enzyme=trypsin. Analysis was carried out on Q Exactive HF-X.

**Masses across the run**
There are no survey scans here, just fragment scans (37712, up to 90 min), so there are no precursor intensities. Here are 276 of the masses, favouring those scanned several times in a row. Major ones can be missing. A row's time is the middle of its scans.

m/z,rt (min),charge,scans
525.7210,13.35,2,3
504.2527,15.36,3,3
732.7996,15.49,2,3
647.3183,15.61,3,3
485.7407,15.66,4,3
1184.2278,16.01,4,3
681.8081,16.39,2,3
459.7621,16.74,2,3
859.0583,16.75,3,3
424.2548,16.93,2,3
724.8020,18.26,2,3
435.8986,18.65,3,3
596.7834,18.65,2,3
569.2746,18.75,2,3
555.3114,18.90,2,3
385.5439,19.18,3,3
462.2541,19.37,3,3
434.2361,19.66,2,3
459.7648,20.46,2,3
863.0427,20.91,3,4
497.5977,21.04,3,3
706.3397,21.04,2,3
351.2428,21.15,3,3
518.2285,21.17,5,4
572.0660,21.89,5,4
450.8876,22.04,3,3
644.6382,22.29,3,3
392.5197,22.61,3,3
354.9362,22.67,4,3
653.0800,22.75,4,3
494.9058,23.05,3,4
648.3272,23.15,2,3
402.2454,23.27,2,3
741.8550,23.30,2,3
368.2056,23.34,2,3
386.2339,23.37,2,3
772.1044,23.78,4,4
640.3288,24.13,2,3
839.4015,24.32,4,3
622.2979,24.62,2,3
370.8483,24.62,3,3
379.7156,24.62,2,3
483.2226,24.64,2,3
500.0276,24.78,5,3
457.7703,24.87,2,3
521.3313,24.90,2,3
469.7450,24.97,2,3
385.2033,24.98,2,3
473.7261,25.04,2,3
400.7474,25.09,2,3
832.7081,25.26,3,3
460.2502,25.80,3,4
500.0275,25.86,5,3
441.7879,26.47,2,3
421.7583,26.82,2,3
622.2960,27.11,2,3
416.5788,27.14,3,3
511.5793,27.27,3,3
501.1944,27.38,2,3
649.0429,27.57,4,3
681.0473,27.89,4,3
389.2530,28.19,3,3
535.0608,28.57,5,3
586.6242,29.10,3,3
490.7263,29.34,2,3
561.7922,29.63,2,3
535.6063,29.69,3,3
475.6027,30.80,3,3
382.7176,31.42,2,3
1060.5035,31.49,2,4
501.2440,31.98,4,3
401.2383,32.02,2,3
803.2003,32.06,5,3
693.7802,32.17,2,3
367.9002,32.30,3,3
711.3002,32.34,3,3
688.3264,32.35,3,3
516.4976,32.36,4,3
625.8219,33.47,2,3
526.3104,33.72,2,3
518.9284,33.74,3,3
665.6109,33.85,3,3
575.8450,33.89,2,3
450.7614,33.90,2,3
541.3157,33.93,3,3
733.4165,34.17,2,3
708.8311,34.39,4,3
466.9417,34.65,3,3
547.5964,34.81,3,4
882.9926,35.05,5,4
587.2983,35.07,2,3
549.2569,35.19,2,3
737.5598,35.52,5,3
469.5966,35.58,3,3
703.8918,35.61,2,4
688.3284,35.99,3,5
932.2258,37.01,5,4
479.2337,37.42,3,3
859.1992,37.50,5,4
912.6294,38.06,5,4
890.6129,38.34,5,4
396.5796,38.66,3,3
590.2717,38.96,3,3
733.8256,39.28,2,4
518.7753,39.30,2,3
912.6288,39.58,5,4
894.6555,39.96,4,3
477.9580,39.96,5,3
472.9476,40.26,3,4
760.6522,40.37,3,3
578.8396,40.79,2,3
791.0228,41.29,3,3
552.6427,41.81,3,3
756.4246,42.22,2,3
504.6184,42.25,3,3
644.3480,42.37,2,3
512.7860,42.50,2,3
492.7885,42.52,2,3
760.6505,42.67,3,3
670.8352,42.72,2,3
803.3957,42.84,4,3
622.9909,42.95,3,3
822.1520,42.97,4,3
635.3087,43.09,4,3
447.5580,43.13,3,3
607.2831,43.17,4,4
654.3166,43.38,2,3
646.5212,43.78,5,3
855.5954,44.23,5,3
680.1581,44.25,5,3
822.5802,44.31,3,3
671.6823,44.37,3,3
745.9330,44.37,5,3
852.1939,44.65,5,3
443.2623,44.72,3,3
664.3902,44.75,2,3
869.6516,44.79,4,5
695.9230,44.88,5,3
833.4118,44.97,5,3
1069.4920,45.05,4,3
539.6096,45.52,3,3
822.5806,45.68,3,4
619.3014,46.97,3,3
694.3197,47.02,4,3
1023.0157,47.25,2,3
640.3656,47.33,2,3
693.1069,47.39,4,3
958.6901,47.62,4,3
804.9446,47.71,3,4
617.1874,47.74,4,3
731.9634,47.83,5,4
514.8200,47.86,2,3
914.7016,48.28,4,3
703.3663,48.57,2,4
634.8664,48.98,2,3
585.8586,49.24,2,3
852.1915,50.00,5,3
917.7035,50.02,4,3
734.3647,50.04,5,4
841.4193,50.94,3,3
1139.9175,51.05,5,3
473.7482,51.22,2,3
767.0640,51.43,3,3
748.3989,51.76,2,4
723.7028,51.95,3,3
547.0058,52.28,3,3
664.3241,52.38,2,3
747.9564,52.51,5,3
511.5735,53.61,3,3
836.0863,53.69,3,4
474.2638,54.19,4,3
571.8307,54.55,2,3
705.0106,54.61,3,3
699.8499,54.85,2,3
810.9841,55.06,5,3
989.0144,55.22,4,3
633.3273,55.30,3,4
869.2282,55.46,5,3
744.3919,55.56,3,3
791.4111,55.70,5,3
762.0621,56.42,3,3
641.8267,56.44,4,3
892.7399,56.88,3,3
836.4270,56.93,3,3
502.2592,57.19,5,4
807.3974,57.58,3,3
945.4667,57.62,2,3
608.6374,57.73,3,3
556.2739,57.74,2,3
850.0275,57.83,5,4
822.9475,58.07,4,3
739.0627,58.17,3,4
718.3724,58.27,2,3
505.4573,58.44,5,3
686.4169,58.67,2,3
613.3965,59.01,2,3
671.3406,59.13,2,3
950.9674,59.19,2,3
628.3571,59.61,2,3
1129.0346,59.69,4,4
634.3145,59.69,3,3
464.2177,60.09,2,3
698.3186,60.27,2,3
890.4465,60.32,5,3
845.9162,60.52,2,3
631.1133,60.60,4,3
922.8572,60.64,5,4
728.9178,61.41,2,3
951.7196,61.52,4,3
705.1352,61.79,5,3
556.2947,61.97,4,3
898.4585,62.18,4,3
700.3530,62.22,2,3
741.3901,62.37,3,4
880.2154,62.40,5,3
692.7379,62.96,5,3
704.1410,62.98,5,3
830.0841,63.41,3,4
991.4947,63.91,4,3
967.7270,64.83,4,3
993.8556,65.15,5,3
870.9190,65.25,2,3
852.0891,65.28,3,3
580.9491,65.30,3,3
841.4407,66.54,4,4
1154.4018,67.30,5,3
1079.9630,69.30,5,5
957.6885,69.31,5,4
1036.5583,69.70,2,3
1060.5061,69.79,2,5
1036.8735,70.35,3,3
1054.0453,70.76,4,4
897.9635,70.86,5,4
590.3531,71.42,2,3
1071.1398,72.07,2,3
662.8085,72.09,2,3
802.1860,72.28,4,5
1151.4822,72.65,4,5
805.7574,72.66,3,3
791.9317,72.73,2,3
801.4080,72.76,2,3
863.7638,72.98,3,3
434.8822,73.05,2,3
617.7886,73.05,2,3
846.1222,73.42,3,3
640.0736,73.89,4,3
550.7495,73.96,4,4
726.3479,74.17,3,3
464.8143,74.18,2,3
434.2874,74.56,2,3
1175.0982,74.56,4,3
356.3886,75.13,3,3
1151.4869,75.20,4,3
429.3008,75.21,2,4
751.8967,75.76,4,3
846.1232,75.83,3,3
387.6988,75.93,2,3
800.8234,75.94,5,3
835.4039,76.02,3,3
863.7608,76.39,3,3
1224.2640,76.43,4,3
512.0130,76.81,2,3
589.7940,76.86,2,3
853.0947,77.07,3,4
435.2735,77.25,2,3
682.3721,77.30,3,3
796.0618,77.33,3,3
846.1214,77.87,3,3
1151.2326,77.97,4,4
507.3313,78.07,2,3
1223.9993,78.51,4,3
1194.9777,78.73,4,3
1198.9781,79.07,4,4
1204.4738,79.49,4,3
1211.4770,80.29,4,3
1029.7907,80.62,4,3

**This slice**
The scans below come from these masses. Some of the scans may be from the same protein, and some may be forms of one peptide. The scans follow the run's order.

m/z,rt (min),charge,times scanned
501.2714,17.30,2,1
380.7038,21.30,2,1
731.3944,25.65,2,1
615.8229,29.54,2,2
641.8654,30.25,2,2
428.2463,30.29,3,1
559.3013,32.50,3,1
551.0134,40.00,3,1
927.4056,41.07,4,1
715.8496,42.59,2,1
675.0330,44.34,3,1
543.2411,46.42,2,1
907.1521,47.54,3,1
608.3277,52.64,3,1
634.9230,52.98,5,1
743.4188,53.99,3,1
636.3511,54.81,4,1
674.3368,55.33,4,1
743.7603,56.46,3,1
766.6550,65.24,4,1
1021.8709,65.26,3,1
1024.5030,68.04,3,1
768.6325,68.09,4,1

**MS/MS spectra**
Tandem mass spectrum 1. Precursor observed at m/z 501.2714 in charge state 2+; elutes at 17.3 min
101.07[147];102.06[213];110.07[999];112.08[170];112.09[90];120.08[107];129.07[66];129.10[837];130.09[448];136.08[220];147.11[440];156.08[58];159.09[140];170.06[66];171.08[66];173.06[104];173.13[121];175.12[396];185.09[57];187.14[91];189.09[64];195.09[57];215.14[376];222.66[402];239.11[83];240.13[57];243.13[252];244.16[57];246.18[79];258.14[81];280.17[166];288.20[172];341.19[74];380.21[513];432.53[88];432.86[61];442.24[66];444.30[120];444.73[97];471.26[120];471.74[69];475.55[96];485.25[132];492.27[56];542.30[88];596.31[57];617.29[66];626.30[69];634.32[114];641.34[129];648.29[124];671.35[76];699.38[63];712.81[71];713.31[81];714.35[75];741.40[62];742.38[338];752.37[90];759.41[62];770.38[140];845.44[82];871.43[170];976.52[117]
Peptide matches:
1. LEAEDRLR (firm)
Ion assignments:
102.06 imm E
112.09 imm R-NH3
175.12 y1
215.14 a2
243.13 b2
280.17 y4++
288.20 y2
380.21 y6++
444.30 y3
444.73 y7++
492.27 precursor-H2O++
542.30 y4-NH3
671.35 y5-NH3
741.40 y6-H2O
742.38 y6-NH3
759.41 y6
871.43 y7-NH3

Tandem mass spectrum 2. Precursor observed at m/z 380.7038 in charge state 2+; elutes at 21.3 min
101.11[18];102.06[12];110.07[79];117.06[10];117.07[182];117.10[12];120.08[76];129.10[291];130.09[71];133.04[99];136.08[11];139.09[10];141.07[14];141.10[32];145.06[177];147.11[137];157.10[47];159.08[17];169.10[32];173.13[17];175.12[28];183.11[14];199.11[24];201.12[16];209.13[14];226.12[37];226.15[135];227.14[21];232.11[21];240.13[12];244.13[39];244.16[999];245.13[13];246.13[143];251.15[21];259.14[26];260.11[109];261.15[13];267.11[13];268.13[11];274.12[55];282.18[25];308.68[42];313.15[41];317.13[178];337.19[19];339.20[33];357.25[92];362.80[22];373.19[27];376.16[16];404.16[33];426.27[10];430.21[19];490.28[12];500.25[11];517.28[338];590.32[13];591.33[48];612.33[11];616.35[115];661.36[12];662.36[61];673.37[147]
Peptide matches:
1. SGVC(+57.02)IPK (firm)
Ion assignments:
101.11 imm K
117.07 a2
129.10 y1-H2O
130.09 y1-NH3
133.04 imm C(cam)
145.06 b2
147.11 y1
157.10 GV internal
226.12 b3-H2O
226.15 y2-H2O
227.14 y2-NH3
232.11 VC(+57.02)-CO internal
244.13 b3
244.16 y2
246.13 C(+57.02)I-CO internal
259.14 y4++
260.11 VC(+57.02) internal
274.12 C(+57.02)I internal
308.68 y5++
317.13 GVC(+57.02) internal
337.19 y6++
357.25 y3
373.19 VC(+57.02)I internal
376.16 a4
404.16 b4
430.21 GVC(+57.02)I internal
500.25 y4-NH3
517.28 y4
616.35 y5
673.37 y6

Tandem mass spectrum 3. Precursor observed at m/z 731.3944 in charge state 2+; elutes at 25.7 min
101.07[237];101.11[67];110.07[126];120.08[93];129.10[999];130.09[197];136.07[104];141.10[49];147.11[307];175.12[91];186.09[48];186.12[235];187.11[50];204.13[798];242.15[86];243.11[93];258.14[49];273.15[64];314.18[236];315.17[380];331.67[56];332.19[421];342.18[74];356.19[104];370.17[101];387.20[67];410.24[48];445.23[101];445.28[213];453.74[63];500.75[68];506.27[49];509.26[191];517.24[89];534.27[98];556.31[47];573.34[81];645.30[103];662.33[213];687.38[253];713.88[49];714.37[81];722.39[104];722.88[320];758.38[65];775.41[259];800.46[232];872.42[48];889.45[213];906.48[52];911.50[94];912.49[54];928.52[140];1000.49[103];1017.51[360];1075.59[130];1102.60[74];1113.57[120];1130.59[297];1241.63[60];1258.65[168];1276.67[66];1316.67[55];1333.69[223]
Peptide matches:
1. KGSNFQLNQLQGK (firm)
Ion assignments:
101.07 imm Q
101.11 a1
120.08 imm F
129.10 y1-H2O
130.09 y1-NH3
147.11 y1
186.09 QG internal
186.12 b2
187.11 y2-NH3
204.13 y2
242.15 QL internal
243.11 NQ internal
273.15 b3
314.18 y3-H2O
315.17 y3-NH3
331.67 b6++
332.19 y3
356.19 QLN internal
370.17 b4-NH3
387.20 b4
445.23 b8++
445.28 y4
500.75 b9-NH3++
506.27 a5
509.26 b9++
517.24 b5-NH3
534.27 b5
556.31 y5-NH3
573.34 y5
645.30 b6-NH3
662.33 b6
687.38 y6
722.39 precursor-H2O++
722.88 precursor-NH3++
758.38 b7-NH3
775.41 b7
800.46 y7
872.42 b8-NH3
889.45 b8
928.52 y8
1000.49 b9-NH3
1017.51 b9
1075.59 y9
1102.60 a10
1113.57 b10-NH3
1130.59 b10
1241.63 b11-NH3
1258.65 b11
1276.67 y11
1316.67 y12-NH3
1333.69 y12

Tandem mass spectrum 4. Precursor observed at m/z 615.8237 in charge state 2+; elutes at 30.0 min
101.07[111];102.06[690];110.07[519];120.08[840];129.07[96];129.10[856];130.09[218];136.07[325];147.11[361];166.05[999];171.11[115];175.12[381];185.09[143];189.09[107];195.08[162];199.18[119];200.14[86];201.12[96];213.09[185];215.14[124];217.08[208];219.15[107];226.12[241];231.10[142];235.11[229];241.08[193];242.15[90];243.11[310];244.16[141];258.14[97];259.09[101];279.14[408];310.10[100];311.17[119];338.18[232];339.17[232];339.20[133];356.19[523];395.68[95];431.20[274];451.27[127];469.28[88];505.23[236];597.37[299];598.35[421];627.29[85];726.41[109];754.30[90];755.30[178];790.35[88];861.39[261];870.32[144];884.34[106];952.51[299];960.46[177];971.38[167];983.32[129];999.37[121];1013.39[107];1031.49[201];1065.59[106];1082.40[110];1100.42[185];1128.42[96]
Peptide matches:
1. KAPQLTSPELM(+15.99) (tentative)
Ion assignments:
101.07 imm Q
102.06 imm E
166.05 y1
200.14 b2
215.14 y2-CH4SO
279.14 y2
505.23 y4
726.41 b7
952.51 b9
1065.59 b10

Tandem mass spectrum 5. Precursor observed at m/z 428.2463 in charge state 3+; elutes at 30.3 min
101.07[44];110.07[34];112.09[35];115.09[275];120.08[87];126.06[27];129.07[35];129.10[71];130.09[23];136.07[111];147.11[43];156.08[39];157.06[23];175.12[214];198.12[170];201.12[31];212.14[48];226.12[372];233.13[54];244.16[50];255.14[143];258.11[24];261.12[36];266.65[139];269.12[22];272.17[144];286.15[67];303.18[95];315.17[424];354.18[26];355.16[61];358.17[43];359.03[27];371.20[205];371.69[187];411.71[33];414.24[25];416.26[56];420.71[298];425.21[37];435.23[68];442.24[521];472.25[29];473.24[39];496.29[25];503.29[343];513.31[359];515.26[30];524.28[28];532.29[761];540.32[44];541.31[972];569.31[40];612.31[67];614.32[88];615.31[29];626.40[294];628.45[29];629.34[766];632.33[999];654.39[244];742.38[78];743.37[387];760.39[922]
Peptide matches:
1. RVDAVIPPYPR (firm)
Ion assignments:
112.09 imm R-NH3
136.07 imm Y
175.12 y1
233.13 PY-CO internal
255.14 y2-NH3
261.12 PY internal
266.65 y4++
272.17 y2
315.17 y5++
354.18 b3-NH3
358.17 PPY internal
371.20 b3
414.24 a4
425.21 b4-NH3
435.23 y3
442.24 b4
513.31 a5
515.26 y4-NH3
524.28 b5-NH3
532.29 y4
541.31 b5
612.31 y5-NH3
626.40 a6
629.34 y5
654.39 b6

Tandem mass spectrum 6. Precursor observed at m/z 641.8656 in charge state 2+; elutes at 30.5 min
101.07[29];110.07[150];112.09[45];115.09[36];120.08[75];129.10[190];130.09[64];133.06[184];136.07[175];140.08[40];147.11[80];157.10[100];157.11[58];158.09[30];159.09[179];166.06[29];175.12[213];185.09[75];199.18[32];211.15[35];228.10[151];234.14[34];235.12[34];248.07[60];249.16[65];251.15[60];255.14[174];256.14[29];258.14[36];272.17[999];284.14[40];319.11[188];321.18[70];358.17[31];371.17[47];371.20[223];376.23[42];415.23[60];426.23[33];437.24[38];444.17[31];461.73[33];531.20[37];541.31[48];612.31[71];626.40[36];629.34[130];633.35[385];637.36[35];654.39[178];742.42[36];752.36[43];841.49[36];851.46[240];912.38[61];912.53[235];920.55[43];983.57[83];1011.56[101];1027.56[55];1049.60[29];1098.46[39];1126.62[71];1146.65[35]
The same neutral mass as scan 5, at another charge and at about the same time. Recurring here: scan 5's b3, b5, b6, y1, y2 and y5.
Peptide matches:
1. RVDAVIPPYPR (firm)
Ion assignments:
112.09 imm R-NH3
136.07 imm Y
157.11 y1-H2O
158.09 y1-NH3
175.12 y1
255.14 y2-NH3
272.17 y2
358.17 PPY internal
371.20 b3
376.23 b7++
541.31 b5
612.31 y5-NH3
626.40 a6
629.34 y5
633.35 precursor-NH3++
637.36 b6-NH3
654.39 b6
742.42 y6
841.49 y7
912.53 y8
983.57 a9
1011.56 b9
1027.56 y9
1126.62 y10
Probable co-eluting peptide: SPWC(+57.02)YTTDPR, charge 2, m/z 641.78; its peaks: b2 185.09, b3 371.17, b4 531.20, y6 752.36, y7 912.38, y8 1098.46

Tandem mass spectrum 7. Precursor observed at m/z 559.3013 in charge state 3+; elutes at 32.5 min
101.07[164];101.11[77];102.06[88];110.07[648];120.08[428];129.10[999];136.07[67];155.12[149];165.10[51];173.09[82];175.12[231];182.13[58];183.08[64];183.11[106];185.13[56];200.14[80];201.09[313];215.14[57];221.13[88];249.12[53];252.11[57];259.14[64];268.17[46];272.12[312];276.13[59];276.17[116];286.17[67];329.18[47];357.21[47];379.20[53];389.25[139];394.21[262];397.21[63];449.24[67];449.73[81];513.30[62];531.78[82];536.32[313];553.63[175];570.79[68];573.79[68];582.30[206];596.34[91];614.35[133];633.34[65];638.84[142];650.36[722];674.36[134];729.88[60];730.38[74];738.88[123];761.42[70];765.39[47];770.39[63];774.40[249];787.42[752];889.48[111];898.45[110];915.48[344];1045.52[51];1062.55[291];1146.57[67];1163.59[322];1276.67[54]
Peptide matches:
1. KEAALHVHKDFQPR (fair)
2. KAEALHVHKDFQPR (speculative)
Ion assignments under the best match:
101.07 imm Q
101.11 a1
102.06 imm E
110.07 imm H
120.08 imm F
175.12 y1
272.12 EAA internal
329.18 b3
513.30 b5
553.63 precursor-NH3+++
573.79 y9-NH3++
582.30 y9++
633.34 b6-NH3
638.84 b11++
650.36 b6
674.36 y11++
765.39 y13-H2O++
774.40 y13++
1146.57 y9-NH3
1163.59 y9
1276.67 b11

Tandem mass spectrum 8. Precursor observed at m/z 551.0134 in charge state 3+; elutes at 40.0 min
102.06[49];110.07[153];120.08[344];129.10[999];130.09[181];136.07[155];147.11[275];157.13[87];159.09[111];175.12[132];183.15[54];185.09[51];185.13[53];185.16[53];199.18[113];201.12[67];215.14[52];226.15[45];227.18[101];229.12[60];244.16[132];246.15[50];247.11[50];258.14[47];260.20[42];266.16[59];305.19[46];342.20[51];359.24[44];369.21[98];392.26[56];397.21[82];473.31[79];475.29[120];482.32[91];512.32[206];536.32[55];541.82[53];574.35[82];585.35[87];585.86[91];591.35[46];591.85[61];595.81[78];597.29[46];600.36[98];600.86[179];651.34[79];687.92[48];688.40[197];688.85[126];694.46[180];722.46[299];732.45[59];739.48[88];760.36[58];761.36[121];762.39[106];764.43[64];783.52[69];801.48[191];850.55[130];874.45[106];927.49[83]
Peptide matches:
1. LRLEPLKLNVGGTIK (firm)
Ion assignments:
102.06 imm E
129.10 y1-H2O
130.09 y1-NH3
147.11 y1
201.12 y4-NH3++
260.20 y2
305.19 b5++
473.31 b8-H2O++
475.29 y5
482.32 b8++
512.32 b4
574.35 y6
591.35 b5-H2O
688.40 y7
694.46 a6
722.46 b6
801.48 y8
850.55 b7

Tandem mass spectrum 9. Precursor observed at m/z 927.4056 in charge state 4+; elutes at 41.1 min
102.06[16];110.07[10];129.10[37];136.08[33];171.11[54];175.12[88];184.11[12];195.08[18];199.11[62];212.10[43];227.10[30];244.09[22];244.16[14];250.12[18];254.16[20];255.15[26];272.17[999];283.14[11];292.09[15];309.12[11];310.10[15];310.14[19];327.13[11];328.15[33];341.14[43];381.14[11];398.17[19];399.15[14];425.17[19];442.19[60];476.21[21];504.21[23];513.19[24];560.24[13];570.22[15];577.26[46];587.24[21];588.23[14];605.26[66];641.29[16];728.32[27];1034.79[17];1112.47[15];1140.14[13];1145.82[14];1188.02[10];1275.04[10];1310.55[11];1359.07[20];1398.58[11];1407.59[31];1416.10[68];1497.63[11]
Peptide matches:
1. TPENYPNAGLTM(+15.99)NYCRNPDADKSPWCYTTDPR (speculative)
2. TPENYPNAGLTMNYCRNPDADKSPW(+15.99)CYTTDPR (speculative)
Ion assignments under the best match:
102.06 imm E
136.08 imm Y
171.11 a2
175.12 y1
184.11 PN-CO internal
199.11 b2
212.10 PN internal
227.10 PE internal
244.09 EN internal
254.16 y2-H2O
255.15 y2-NH3
272.17 y2
283.14 PNA internal
310.14 b3-H2O
327.13 NPD internal
328.15 b3
341.14 PEN internal
398.17 NPDA internal
399.15 PDAD internal
425.17 b4-NH3
442.19 b4
504.21 PENY internal
577.26 a5
587.24 b5-H2O
588.23 b5-NH3
605.26 b5
1034.79 y27+++
1145.82 b30+++
1275.04 y21++

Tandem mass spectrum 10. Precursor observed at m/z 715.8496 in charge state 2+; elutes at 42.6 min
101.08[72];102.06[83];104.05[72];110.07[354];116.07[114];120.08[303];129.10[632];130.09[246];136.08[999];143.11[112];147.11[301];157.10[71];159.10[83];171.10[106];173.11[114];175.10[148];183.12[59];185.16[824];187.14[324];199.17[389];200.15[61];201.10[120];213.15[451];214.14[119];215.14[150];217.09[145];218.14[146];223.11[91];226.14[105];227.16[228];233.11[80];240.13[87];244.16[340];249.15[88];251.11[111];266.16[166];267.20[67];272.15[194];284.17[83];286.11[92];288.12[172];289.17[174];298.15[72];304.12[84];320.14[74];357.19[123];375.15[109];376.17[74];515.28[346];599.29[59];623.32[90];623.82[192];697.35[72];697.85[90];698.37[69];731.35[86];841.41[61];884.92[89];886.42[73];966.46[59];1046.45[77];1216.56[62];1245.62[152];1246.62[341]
Peptide matches:
1. TLGLC(+57.02)GMVWEHK (good)
Ion assignments:
102.06 imm E
104.05 imm M
110.07 imm H
129.10 y1-H2O
130.09 y1-NH3
215.14 b2
244.16 a3
266.16 y2-H2O
284.17 y2
599.29 y4
698.37 y5
886.42 y7
1046.45 y8
1216.56 y10

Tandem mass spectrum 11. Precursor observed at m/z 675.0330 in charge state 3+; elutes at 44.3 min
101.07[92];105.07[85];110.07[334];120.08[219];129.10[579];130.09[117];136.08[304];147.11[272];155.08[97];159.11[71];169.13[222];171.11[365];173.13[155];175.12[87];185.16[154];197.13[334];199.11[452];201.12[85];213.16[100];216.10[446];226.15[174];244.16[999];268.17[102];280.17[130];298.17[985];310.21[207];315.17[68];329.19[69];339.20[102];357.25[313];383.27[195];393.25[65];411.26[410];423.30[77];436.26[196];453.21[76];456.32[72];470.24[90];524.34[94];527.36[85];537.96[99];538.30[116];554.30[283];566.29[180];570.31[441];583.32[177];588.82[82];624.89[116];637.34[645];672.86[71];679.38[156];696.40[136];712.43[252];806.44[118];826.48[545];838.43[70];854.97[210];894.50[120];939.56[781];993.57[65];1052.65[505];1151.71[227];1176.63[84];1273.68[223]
Peptide matches:
1. SQVPPGLAPPLQFHPQGPR (firm)
Ion assignments:
101.07 imm Q
110.07 imm H
120.08 imm F
175.12 y1
216.10 b2
268.17 PGL internal
315.17 b3
329.19 y3
339.20 PLQ internal
436.26 PPLQ internal
538.30 a6
554.30 y5
566.29 b6
570.31 y16+++
583.32 PPLQF internal
588.82 y10++
637.34 y11++
672.86 y12++
679.38 b7
806.44 y15++
838.43 y7
854.97 y16++
1176.63 y10
1273.68 y11
Probable co-eluting peptide: TPVILNGQAVLPK, charge 2, m/z 675.41; its peaks: y1 147.11, b2 199.11, y2 244.16, b3 298.17, y3 357.25, b4 411.26, y4 456.32, b5 524.34, y5 527.36, y7 712.43, y8 826.48, b9 894.50, y9 939.56, b10 993.57, y10 1052.65, y11 1151.71

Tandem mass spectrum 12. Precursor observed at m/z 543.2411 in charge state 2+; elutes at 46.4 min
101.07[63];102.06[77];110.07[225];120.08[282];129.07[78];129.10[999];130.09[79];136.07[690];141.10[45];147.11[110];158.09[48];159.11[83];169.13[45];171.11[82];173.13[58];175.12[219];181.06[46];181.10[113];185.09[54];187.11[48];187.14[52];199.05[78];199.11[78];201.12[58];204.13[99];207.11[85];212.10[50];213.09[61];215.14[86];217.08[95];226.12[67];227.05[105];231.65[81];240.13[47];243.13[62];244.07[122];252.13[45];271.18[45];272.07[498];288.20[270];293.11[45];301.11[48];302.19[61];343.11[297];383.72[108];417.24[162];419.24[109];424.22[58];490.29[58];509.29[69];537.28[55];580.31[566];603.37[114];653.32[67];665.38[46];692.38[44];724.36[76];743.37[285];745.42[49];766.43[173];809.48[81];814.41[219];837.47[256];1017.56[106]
Peptide matches:
1. C(+57.02)Q(-17.03)AYYELR (good)
Ion assignments:
102.06 imm E
136.07 imm Y
158.09 y1-NH3
175.12 y1
244.07 a2
271.18 y2-NH3
272.07 b2
288.20 y2
343.11 b3
417.24 y3
580.31 y4
743.37 y5
814.41 y6

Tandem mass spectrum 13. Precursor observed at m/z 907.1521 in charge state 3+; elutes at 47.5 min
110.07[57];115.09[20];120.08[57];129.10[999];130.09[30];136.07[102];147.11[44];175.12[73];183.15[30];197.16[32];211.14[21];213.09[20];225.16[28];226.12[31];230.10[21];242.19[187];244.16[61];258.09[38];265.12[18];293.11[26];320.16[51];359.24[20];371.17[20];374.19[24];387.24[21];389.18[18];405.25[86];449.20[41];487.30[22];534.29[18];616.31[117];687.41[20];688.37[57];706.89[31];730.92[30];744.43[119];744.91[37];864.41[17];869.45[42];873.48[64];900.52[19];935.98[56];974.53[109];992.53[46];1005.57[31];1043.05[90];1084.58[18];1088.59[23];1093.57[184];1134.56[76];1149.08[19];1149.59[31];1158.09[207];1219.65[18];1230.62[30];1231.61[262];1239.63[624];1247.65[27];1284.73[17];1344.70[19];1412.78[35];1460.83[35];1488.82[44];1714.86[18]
Peptide matches:
1. LKYETTIRPIC(+57.02)LPC(+57.02)TEGSIQALR (firm)
Ion assignments:
136.07 imm Y
175.12 y1
183.15 PI-CO internal
211.14 PI internal
225.16 b2-NH3
230.10 PC(+57.02)-CO internal
242.19 b2
258.09 PC(+57.02) internal
265.12 YE-CO internal
293.11 YE internal
359.24 y3
371.17 PIC(+57.02) internal
387.24 b3-H2O
405.25 b3
487.30 y4
534.29 b4
616.31 y11++
687.41 y6
688.37 b11++
744.43 y7
744.91 b12++
869.45 y22+++
873.48 y8
935.98 y16++
974.53 y9
992.53 y17++
1005.57 b8
1043.05 y18++
1093.57 y19++
1134.56 y10
1149.08 y20-H2O++
1149.59 y20-NH3++
1158.09 y20++
1230.62 y21-H2O++
1231.61 y11
1239.63 y21++
1344.70 y12
1460.83 a12
1488.82 b12
1714.86 y15

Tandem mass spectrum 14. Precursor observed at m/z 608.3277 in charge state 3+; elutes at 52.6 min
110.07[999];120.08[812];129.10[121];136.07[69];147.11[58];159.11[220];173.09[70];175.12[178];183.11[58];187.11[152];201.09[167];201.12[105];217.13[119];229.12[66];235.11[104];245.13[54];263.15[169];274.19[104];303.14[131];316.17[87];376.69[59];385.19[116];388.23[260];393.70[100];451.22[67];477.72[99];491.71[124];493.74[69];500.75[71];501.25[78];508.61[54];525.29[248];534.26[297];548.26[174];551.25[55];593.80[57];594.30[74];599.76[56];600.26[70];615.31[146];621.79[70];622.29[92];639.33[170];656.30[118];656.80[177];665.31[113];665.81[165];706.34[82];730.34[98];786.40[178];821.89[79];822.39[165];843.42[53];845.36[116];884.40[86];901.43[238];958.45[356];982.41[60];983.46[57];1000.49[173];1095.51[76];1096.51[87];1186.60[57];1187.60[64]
Peptide matches:
1. EAVPFEGVQDLHIQIK (tentative)
Ion assignments:
110.07 imm H
120.08 imm F
129.10 y1-H2O
147.11 y1
173.09 a2
201.09 b2
508.61 y13+++
730.34 b7

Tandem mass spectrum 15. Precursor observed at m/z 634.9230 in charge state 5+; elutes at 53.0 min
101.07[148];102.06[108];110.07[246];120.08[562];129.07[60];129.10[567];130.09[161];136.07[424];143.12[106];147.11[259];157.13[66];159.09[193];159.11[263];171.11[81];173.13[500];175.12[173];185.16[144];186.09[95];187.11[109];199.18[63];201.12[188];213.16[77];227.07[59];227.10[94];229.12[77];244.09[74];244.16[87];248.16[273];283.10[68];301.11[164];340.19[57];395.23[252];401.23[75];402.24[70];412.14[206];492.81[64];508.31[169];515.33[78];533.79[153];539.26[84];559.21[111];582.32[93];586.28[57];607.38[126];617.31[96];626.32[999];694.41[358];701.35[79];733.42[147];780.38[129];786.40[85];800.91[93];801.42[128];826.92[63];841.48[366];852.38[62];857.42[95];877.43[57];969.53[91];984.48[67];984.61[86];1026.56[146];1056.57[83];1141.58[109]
Peptide matches:
1. THAAGTPSEPSATVTIEELDPPPAPTLTVDR (tentative)
Ion assignments:
102.06 imm E
110.07 imm H
175.12 y1
401.23 y7++
533.79 y10++
539.26 b6
582.32 y11++
852.38 b9
969.53 y9

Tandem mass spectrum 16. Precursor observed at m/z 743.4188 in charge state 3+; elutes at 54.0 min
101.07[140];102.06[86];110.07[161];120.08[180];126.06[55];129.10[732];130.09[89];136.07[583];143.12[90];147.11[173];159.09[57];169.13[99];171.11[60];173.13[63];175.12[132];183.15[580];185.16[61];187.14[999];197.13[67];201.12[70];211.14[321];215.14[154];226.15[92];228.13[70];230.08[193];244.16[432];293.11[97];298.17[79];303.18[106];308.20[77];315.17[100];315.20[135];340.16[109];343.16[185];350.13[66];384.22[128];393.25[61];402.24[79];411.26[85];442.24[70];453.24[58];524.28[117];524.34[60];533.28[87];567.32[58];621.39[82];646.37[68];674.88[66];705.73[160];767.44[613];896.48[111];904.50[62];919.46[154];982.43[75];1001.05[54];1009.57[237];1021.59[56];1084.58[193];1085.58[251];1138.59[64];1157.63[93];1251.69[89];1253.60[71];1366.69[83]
Peptide matches:
1. LPPLSLLKLDNQEPGGQIAPK (good)
Ion assignments:
101.07 imm Q
102.06 imm E
129.10 y1-H2O
130.09 y1-NH3
147.11 y1
183.15 a2
211.14 b2
226.15 y2-H2O
244.16 y2
298.17 y3-NH3
308.20 b3
315.20 y3
340.16 PGGQ internal
343.16 LDN internal
384.22 y8++
411.26 y4-NH3
453.24 PGGQI internal
524.28 PGGQIA internal
524.34 PLSLL internal
621.39 b6
705.73 y20+++
767.44 y8
896.48 y9
904.50 y17++
1001.05 y19-NH3++
1009.57 y19++
1138.59 y11
1253.60 y12
1366.69 y13

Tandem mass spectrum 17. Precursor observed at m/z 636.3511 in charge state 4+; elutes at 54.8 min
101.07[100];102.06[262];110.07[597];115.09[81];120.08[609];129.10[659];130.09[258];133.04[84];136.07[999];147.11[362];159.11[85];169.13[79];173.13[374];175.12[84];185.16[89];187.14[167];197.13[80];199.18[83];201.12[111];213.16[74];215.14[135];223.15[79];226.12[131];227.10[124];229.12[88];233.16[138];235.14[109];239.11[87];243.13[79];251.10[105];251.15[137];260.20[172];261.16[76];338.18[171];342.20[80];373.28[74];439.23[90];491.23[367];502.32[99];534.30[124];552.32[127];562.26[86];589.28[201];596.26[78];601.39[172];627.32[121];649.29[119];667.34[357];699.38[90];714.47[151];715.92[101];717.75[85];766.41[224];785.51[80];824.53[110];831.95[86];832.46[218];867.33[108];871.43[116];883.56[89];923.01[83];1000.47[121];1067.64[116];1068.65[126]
Peptide matches:
1. HISSLEVIGAGLHC(+57.02)PSPQLIATLK with an M+1 precursor (good)
Ion assignments:
101.07 imm Q
102.06 imm E
110.07 imm H
129.10 y1-H2O
130.09 y1-NH3
133.04 imm C(cam)
147.11 y1
223.15 a2
251.15 b2
260.20 y2
338.18 b3
342.20 LEV internal
667.34 b6
766.41 b7
831.95 y16++
832.46 y16++ isotope
883.56 y8
1067.64 y10
1068.65 y10 isotope

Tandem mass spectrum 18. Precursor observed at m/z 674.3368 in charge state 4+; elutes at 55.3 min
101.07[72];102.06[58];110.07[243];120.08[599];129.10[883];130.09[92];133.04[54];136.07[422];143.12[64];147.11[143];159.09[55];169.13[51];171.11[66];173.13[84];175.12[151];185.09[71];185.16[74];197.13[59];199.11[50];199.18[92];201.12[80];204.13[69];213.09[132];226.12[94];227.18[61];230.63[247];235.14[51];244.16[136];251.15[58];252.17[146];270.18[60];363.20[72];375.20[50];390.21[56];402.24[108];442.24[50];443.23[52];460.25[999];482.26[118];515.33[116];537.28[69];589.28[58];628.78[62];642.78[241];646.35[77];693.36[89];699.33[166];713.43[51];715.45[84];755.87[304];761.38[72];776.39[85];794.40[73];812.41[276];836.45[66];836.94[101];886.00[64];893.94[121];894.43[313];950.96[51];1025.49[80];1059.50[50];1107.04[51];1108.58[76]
Peptide matches:
1. YVSHFETEGPHILLYFDSVPTSR (good)
Ion assignments:
102.06 imm E
110.07 imm H
120.08 imm F
136.07 imm Y
169.13 VP-CO internal
171.11 PT-CO internal
175.12 y1
197.13 VP internal
199.11 PT internal
199.18 IL-CO internal
227.18 IL internal
230.63 y4++
235.14 a2
251.15 HI internal
363.20 y3
442.24 y4-H2O
443.23 y4-NH3
460.25 y4
642.78 b11++
646.35 y6
699.33 b12++
755.87 b13++
761.38 y7
812.41 b14++
893.94 b15++
1059.50 b18-H2O++

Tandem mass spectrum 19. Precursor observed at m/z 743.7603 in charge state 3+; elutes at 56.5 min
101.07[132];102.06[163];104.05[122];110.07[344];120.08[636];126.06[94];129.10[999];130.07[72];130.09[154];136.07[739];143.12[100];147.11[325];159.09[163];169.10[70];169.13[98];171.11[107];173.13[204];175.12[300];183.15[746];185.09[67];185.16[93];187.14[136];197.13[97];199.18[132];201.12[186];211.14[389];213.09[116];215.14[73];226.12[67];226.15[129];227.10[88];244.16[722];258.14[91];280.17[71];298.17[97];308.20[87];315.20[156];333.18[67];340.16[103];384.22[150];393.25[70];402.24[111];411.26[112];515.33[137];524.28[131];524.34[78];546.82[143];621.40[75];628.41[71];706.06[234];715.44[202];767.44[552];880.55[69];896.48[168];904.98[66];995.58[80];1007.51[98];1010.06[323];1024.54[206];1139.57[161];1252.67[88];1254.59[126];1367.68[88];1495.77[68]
Against scan 16, the neutral mass is about 1.02 Da heavier. The peaks in common include that scan's b3, b6, y1, y2, y3, y8, y8++ and y9. Moved by the same mass, divided by the ion's charge: that scan's y19++ to 1010.06, y20+++ to 706.06.
Peptide matches:
1. LPPLSLLKLDN(+0.98)QEPGGQIAPK (good)
Ion assignments:
101.07 imm Q
102.06 imm E
129.10 y1-H2O
130.09 y1-NH3
147.11 y1
169.10 AP internal
173.13 LS-CO internal
183.15 a2
201.12 LS internal
211.14 b2
226.15 y2-H2O
227.10 EP internal
244.16 y2
298.17 y3-NH3
308.20 b3
315.20 y3
340.16 PGGQ internal
384.22 y8++
411.26 y4-NH3
524.28 PGGQIA internal
524.34 PLSLL internal
621.40 b6
706.06 y20+++
767.44 y8
896.48 y9
904.98 y17++
1007.51 y10-NH3
1010.06 y19++
1024.54 y10
1139.57 y11
1254.59 y12
1367.68 y13
1495.77 y14

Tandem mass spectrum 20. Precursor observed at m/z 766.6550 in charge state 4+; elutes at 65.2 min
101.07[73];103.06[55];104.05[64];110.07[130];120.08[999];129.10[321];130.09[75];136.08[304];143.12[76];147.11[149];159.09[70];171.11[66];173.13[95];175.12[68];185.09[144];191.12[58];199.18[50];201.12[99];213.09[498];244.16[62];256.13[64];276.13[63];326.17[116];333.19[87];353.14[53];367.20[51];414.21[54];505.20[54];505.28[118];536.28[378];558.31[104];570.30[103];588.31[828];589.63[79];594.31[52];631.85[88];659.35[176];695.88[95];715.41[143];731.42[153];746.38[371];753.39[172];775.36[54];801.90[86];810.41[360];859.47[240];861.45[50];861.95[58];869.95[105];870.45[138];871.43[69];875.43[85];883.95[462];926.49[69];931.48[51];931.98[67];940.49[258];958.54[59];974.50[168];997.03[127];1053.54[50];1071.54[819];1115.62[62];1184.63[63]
Peptide matches:
1. KREVFAPSSIFQDNFLIPDISAPGTWK (firm)
Ion assignments:
101.07 imm Q
120.08 imm F
129.10 y1-H2O
130.09 y1-NH3
147.11 y1
159.09 imm W
173.13 SI-CO internal
185.09 PS internal
201.12 SI internal
213.09 PD internal
256.13 APS internal
276.13 FQ internal
326.17 IPD internal
333.19 y2
505.20 FQDN internal
536.28 y10++
558.31 b10++
570.30 y5-H2O
588.31 y5
589.63 b15+++
631.85 b11++
659.35 y6
695.88 b12++
731.42 b6
746.38 y7
753.39 b13++
801.90 b14-NH3++
810.41 b14++
859.47 y8
875.43 b15-NH3++
883.95 b15++
931.48 b16-H2O++
931.98 b16-NH3++
940.49 b16++
974.50 y9
997.03 b17++
1053.54 y10-H2O
1071.54 y10
1115.62 b10
1184.63 y11

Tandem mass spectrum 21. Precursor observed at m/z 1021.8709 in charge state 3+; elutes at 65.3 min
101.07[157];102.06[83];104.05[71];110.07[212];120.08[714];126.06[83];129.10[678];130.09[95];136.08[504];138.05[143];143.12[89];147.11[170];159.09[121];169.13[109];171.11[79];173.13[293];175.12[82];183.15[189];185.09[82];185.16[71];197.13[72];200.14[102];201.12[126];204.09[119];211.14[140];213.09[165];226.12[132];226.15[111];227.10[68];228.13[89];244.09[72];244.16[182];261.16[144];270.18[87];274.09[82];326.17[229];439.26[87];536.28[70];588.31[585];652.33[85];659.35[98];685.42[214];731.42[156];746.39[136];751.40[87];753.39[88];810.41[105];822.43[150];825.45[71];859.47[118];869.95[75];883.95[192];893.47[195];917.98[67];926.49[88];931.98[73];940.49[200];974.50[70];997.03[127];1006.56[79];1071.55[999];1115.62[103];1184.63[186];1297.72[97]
Same neutral mass as scan 20, at another charge and at about the same time. Recurring here: scan 20's y5, y6, y7, y8, y9, y10, y10++ and y11.
Peptide matches:
1. KREVFAPSSIFQDNFLIPDISAPGTWK (firm)
Ion assignments:
101.07 imm Q
102.06 imm E
120.08 imm F
129.10 y1-H2O
130.09 y1-NH3
147.11 y1
159.09 imm W
173.13 SI-CO internal
183.15 IP-CO internal
185.09 PS internal
201.12 SI internal
211.14 IP internal
213.09 PD internal
226.12 APG internal
244.09 QD internal
326.17 IPD internal
439.26 LIPD internal
536.28 y10++
588.31 y5
659.35 y6
731.42 b6
746.39 y7
753.39 b13++
810.41 b14++
859.47 y8
883.95 b15++
931.98 b16-NH3++
940.49 b16++
974.50 y9
997.03 b17++
1071.55 y10
1115.62 b10
1184.63 y11
1297.72 y12

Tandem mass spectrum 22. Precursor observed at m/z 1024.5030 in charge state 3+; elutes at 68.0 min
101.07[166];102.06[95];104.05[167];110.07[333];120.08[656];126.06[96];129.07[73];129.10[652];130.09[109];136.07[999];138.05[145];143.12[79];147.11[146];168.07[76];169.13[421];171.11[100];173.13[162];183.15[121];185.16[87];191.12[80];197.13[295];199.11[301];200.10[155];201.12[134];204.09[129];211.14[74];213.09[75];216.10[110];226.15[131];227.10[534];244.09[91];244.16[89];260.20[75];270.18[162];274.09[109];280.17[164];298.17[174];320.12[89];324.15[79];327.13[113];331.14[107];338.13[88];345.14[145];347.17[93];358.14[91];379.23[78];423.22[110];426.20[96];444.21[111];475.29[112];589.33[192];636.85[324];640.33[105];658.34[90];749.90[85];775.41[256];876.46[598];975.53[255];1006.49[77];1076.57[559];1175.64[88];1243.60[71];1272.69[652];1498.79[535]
Peptide matches:
1. SSSTVTLGC(+57.02)LVSSYMPEPVTVTWNSGALK (good)
Ion assignments:
101.07 GA-CO internal
102.06 imm E
104.05 imm M
129.07 GA internal
129.10 y1-H2O
130.09 y1-NH3
136.07 imm Y
143.12 LG-CO internal
147.11 y1
169.13 PV-CO internal
171.11 LG internal
173.13 TV-CO internal
197.13 PV internal
199.11 PE-CO internal
201.12 TV internal
216.10 SGA internal
227.10 PE internal
244.09 b3-H2O
260.20 y2
280.17 PVT-H2O internal
298.17 PVT internal
320.12 SSY-H2O internal
324.15 PEP internal
331.14 LGC(+57.02) internal
338.13 SSY internal
345.14 b4-H2O
358.14 MPE internal
423.22 PEPV internal
444.21 b5-H2O
475.29 y5
589.33 y6
636.85 y12++
658.34 b7-H2O
749.90 y14++
775.41 y7
876.46 y8
975.53 y9
1006.49 b10
1076.57 y10
1175.64 y11
1272.69 y12
1498.79 y14

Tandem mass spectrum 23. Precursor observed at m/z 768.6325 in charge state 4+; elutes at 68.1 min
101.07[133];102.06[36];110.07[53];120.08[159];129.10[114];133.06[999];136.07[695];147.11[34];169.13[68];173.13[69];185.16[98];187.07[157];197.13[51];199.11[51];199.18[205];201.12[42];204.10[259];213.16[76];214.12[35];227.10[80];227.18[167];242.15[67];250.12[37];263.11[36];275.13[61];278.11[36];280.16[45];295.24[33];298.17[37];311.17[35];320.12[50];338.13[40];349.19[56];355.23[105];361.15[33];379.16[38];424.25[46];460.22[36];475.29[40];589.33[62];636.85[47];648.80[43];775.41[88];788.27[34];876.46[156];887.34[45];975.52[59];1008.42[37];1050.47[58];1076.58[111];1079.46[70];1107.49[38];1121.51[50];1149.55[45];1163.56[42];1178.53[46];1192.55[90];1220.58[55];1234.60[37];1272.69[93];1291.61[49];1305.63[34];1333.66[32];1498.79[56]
The same neutral mass as scan 22, at another charge and at about the same time. Shared peaks include scan 22's y6, y7, y8, y9, y10, y12, y12++ and y14.
Peptide matches:
1. SSSTVTLGC(+57.02)LVSSYMPEPVTVTWNSGALK (good)
Ion assignments:
102.06 imm E
129.10 y1-H2O
136.07 imm Y
147.11 y1
242.15 GAL internal
280.16 PVT-H2O internal
298.17 PVT internal
320.12 SSY-H2O internal
338.13 SSY internal
460.22 C(+57.02)LVS internal
475.29 y5
589.33 y6
636.85 y12++
775.41 y7
876.46 y8
975.52 y9
1076.58 y10
1272.69 y12
1305.63 y24++
1498.79 y14

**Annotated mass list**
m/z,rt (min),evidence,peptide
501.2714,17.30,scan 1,LEAEDRLR
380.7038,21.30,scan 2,SGVC(+57.02)IPK
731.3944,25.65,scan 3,KGSNFQLNQLQGK
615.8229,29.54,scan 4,KAPQLTSPELM(+15.99) (uncertain)
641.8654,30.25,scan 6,RVDAVIPPYPR
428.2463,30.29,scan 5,RVDAVIPPYPR
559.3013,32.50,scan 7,KEAALHVHKDFQPR (uncertain)
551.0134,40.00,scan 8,LRLEPLKLNVGGTIK
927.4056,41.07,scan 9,TPENYPNAGLTM(+15.99)NYCRNPDADKSPWCYTTDPR (only a guess)
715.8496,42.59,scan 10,TLGLC(+57.02)GMVWEHK
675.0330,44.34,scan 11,SQVPPGLAPPLQFHPQGPR
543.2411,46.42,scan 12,C(+57.02)Q(-17.03)AYYELR
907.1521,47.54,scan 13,LKYETTIRPIC(+57.02)LPC(+57.02)TEGSIQALR
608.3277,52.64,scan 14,EAVPFEGVQDLHIQIK (uncertain)
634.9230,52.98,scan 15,THAAGTPSEPSATVTIEELDPPPAPTLTVDR (uncertain)
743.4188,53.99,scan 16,LPPLSLLKLDNQEPGGQIAPK
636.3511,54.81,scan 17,HISSLEVIGAGLHC(+57.02)PSPQLIATLK with an M+1 precursor
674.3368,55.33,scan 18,YVSHFETEGPHILLYFDSVPTSR
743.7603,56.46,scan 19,LPPLSLLKLDN(+0.98)QEPGGQIAPK
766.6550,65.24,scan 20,KREVFAPSSIFQDNFLIPDISAPGTWK
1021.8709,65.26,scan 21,KREVFAPSSIFQDNFLIPDISAPGTWK
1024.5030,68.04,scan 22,SSSTVTLGC(+57.02)LVSSYMPEPVTVTWNSGALK
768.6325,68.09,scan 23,SSSTVTLGC(+57.02)LVSSYMPEPVTVTWNSGALK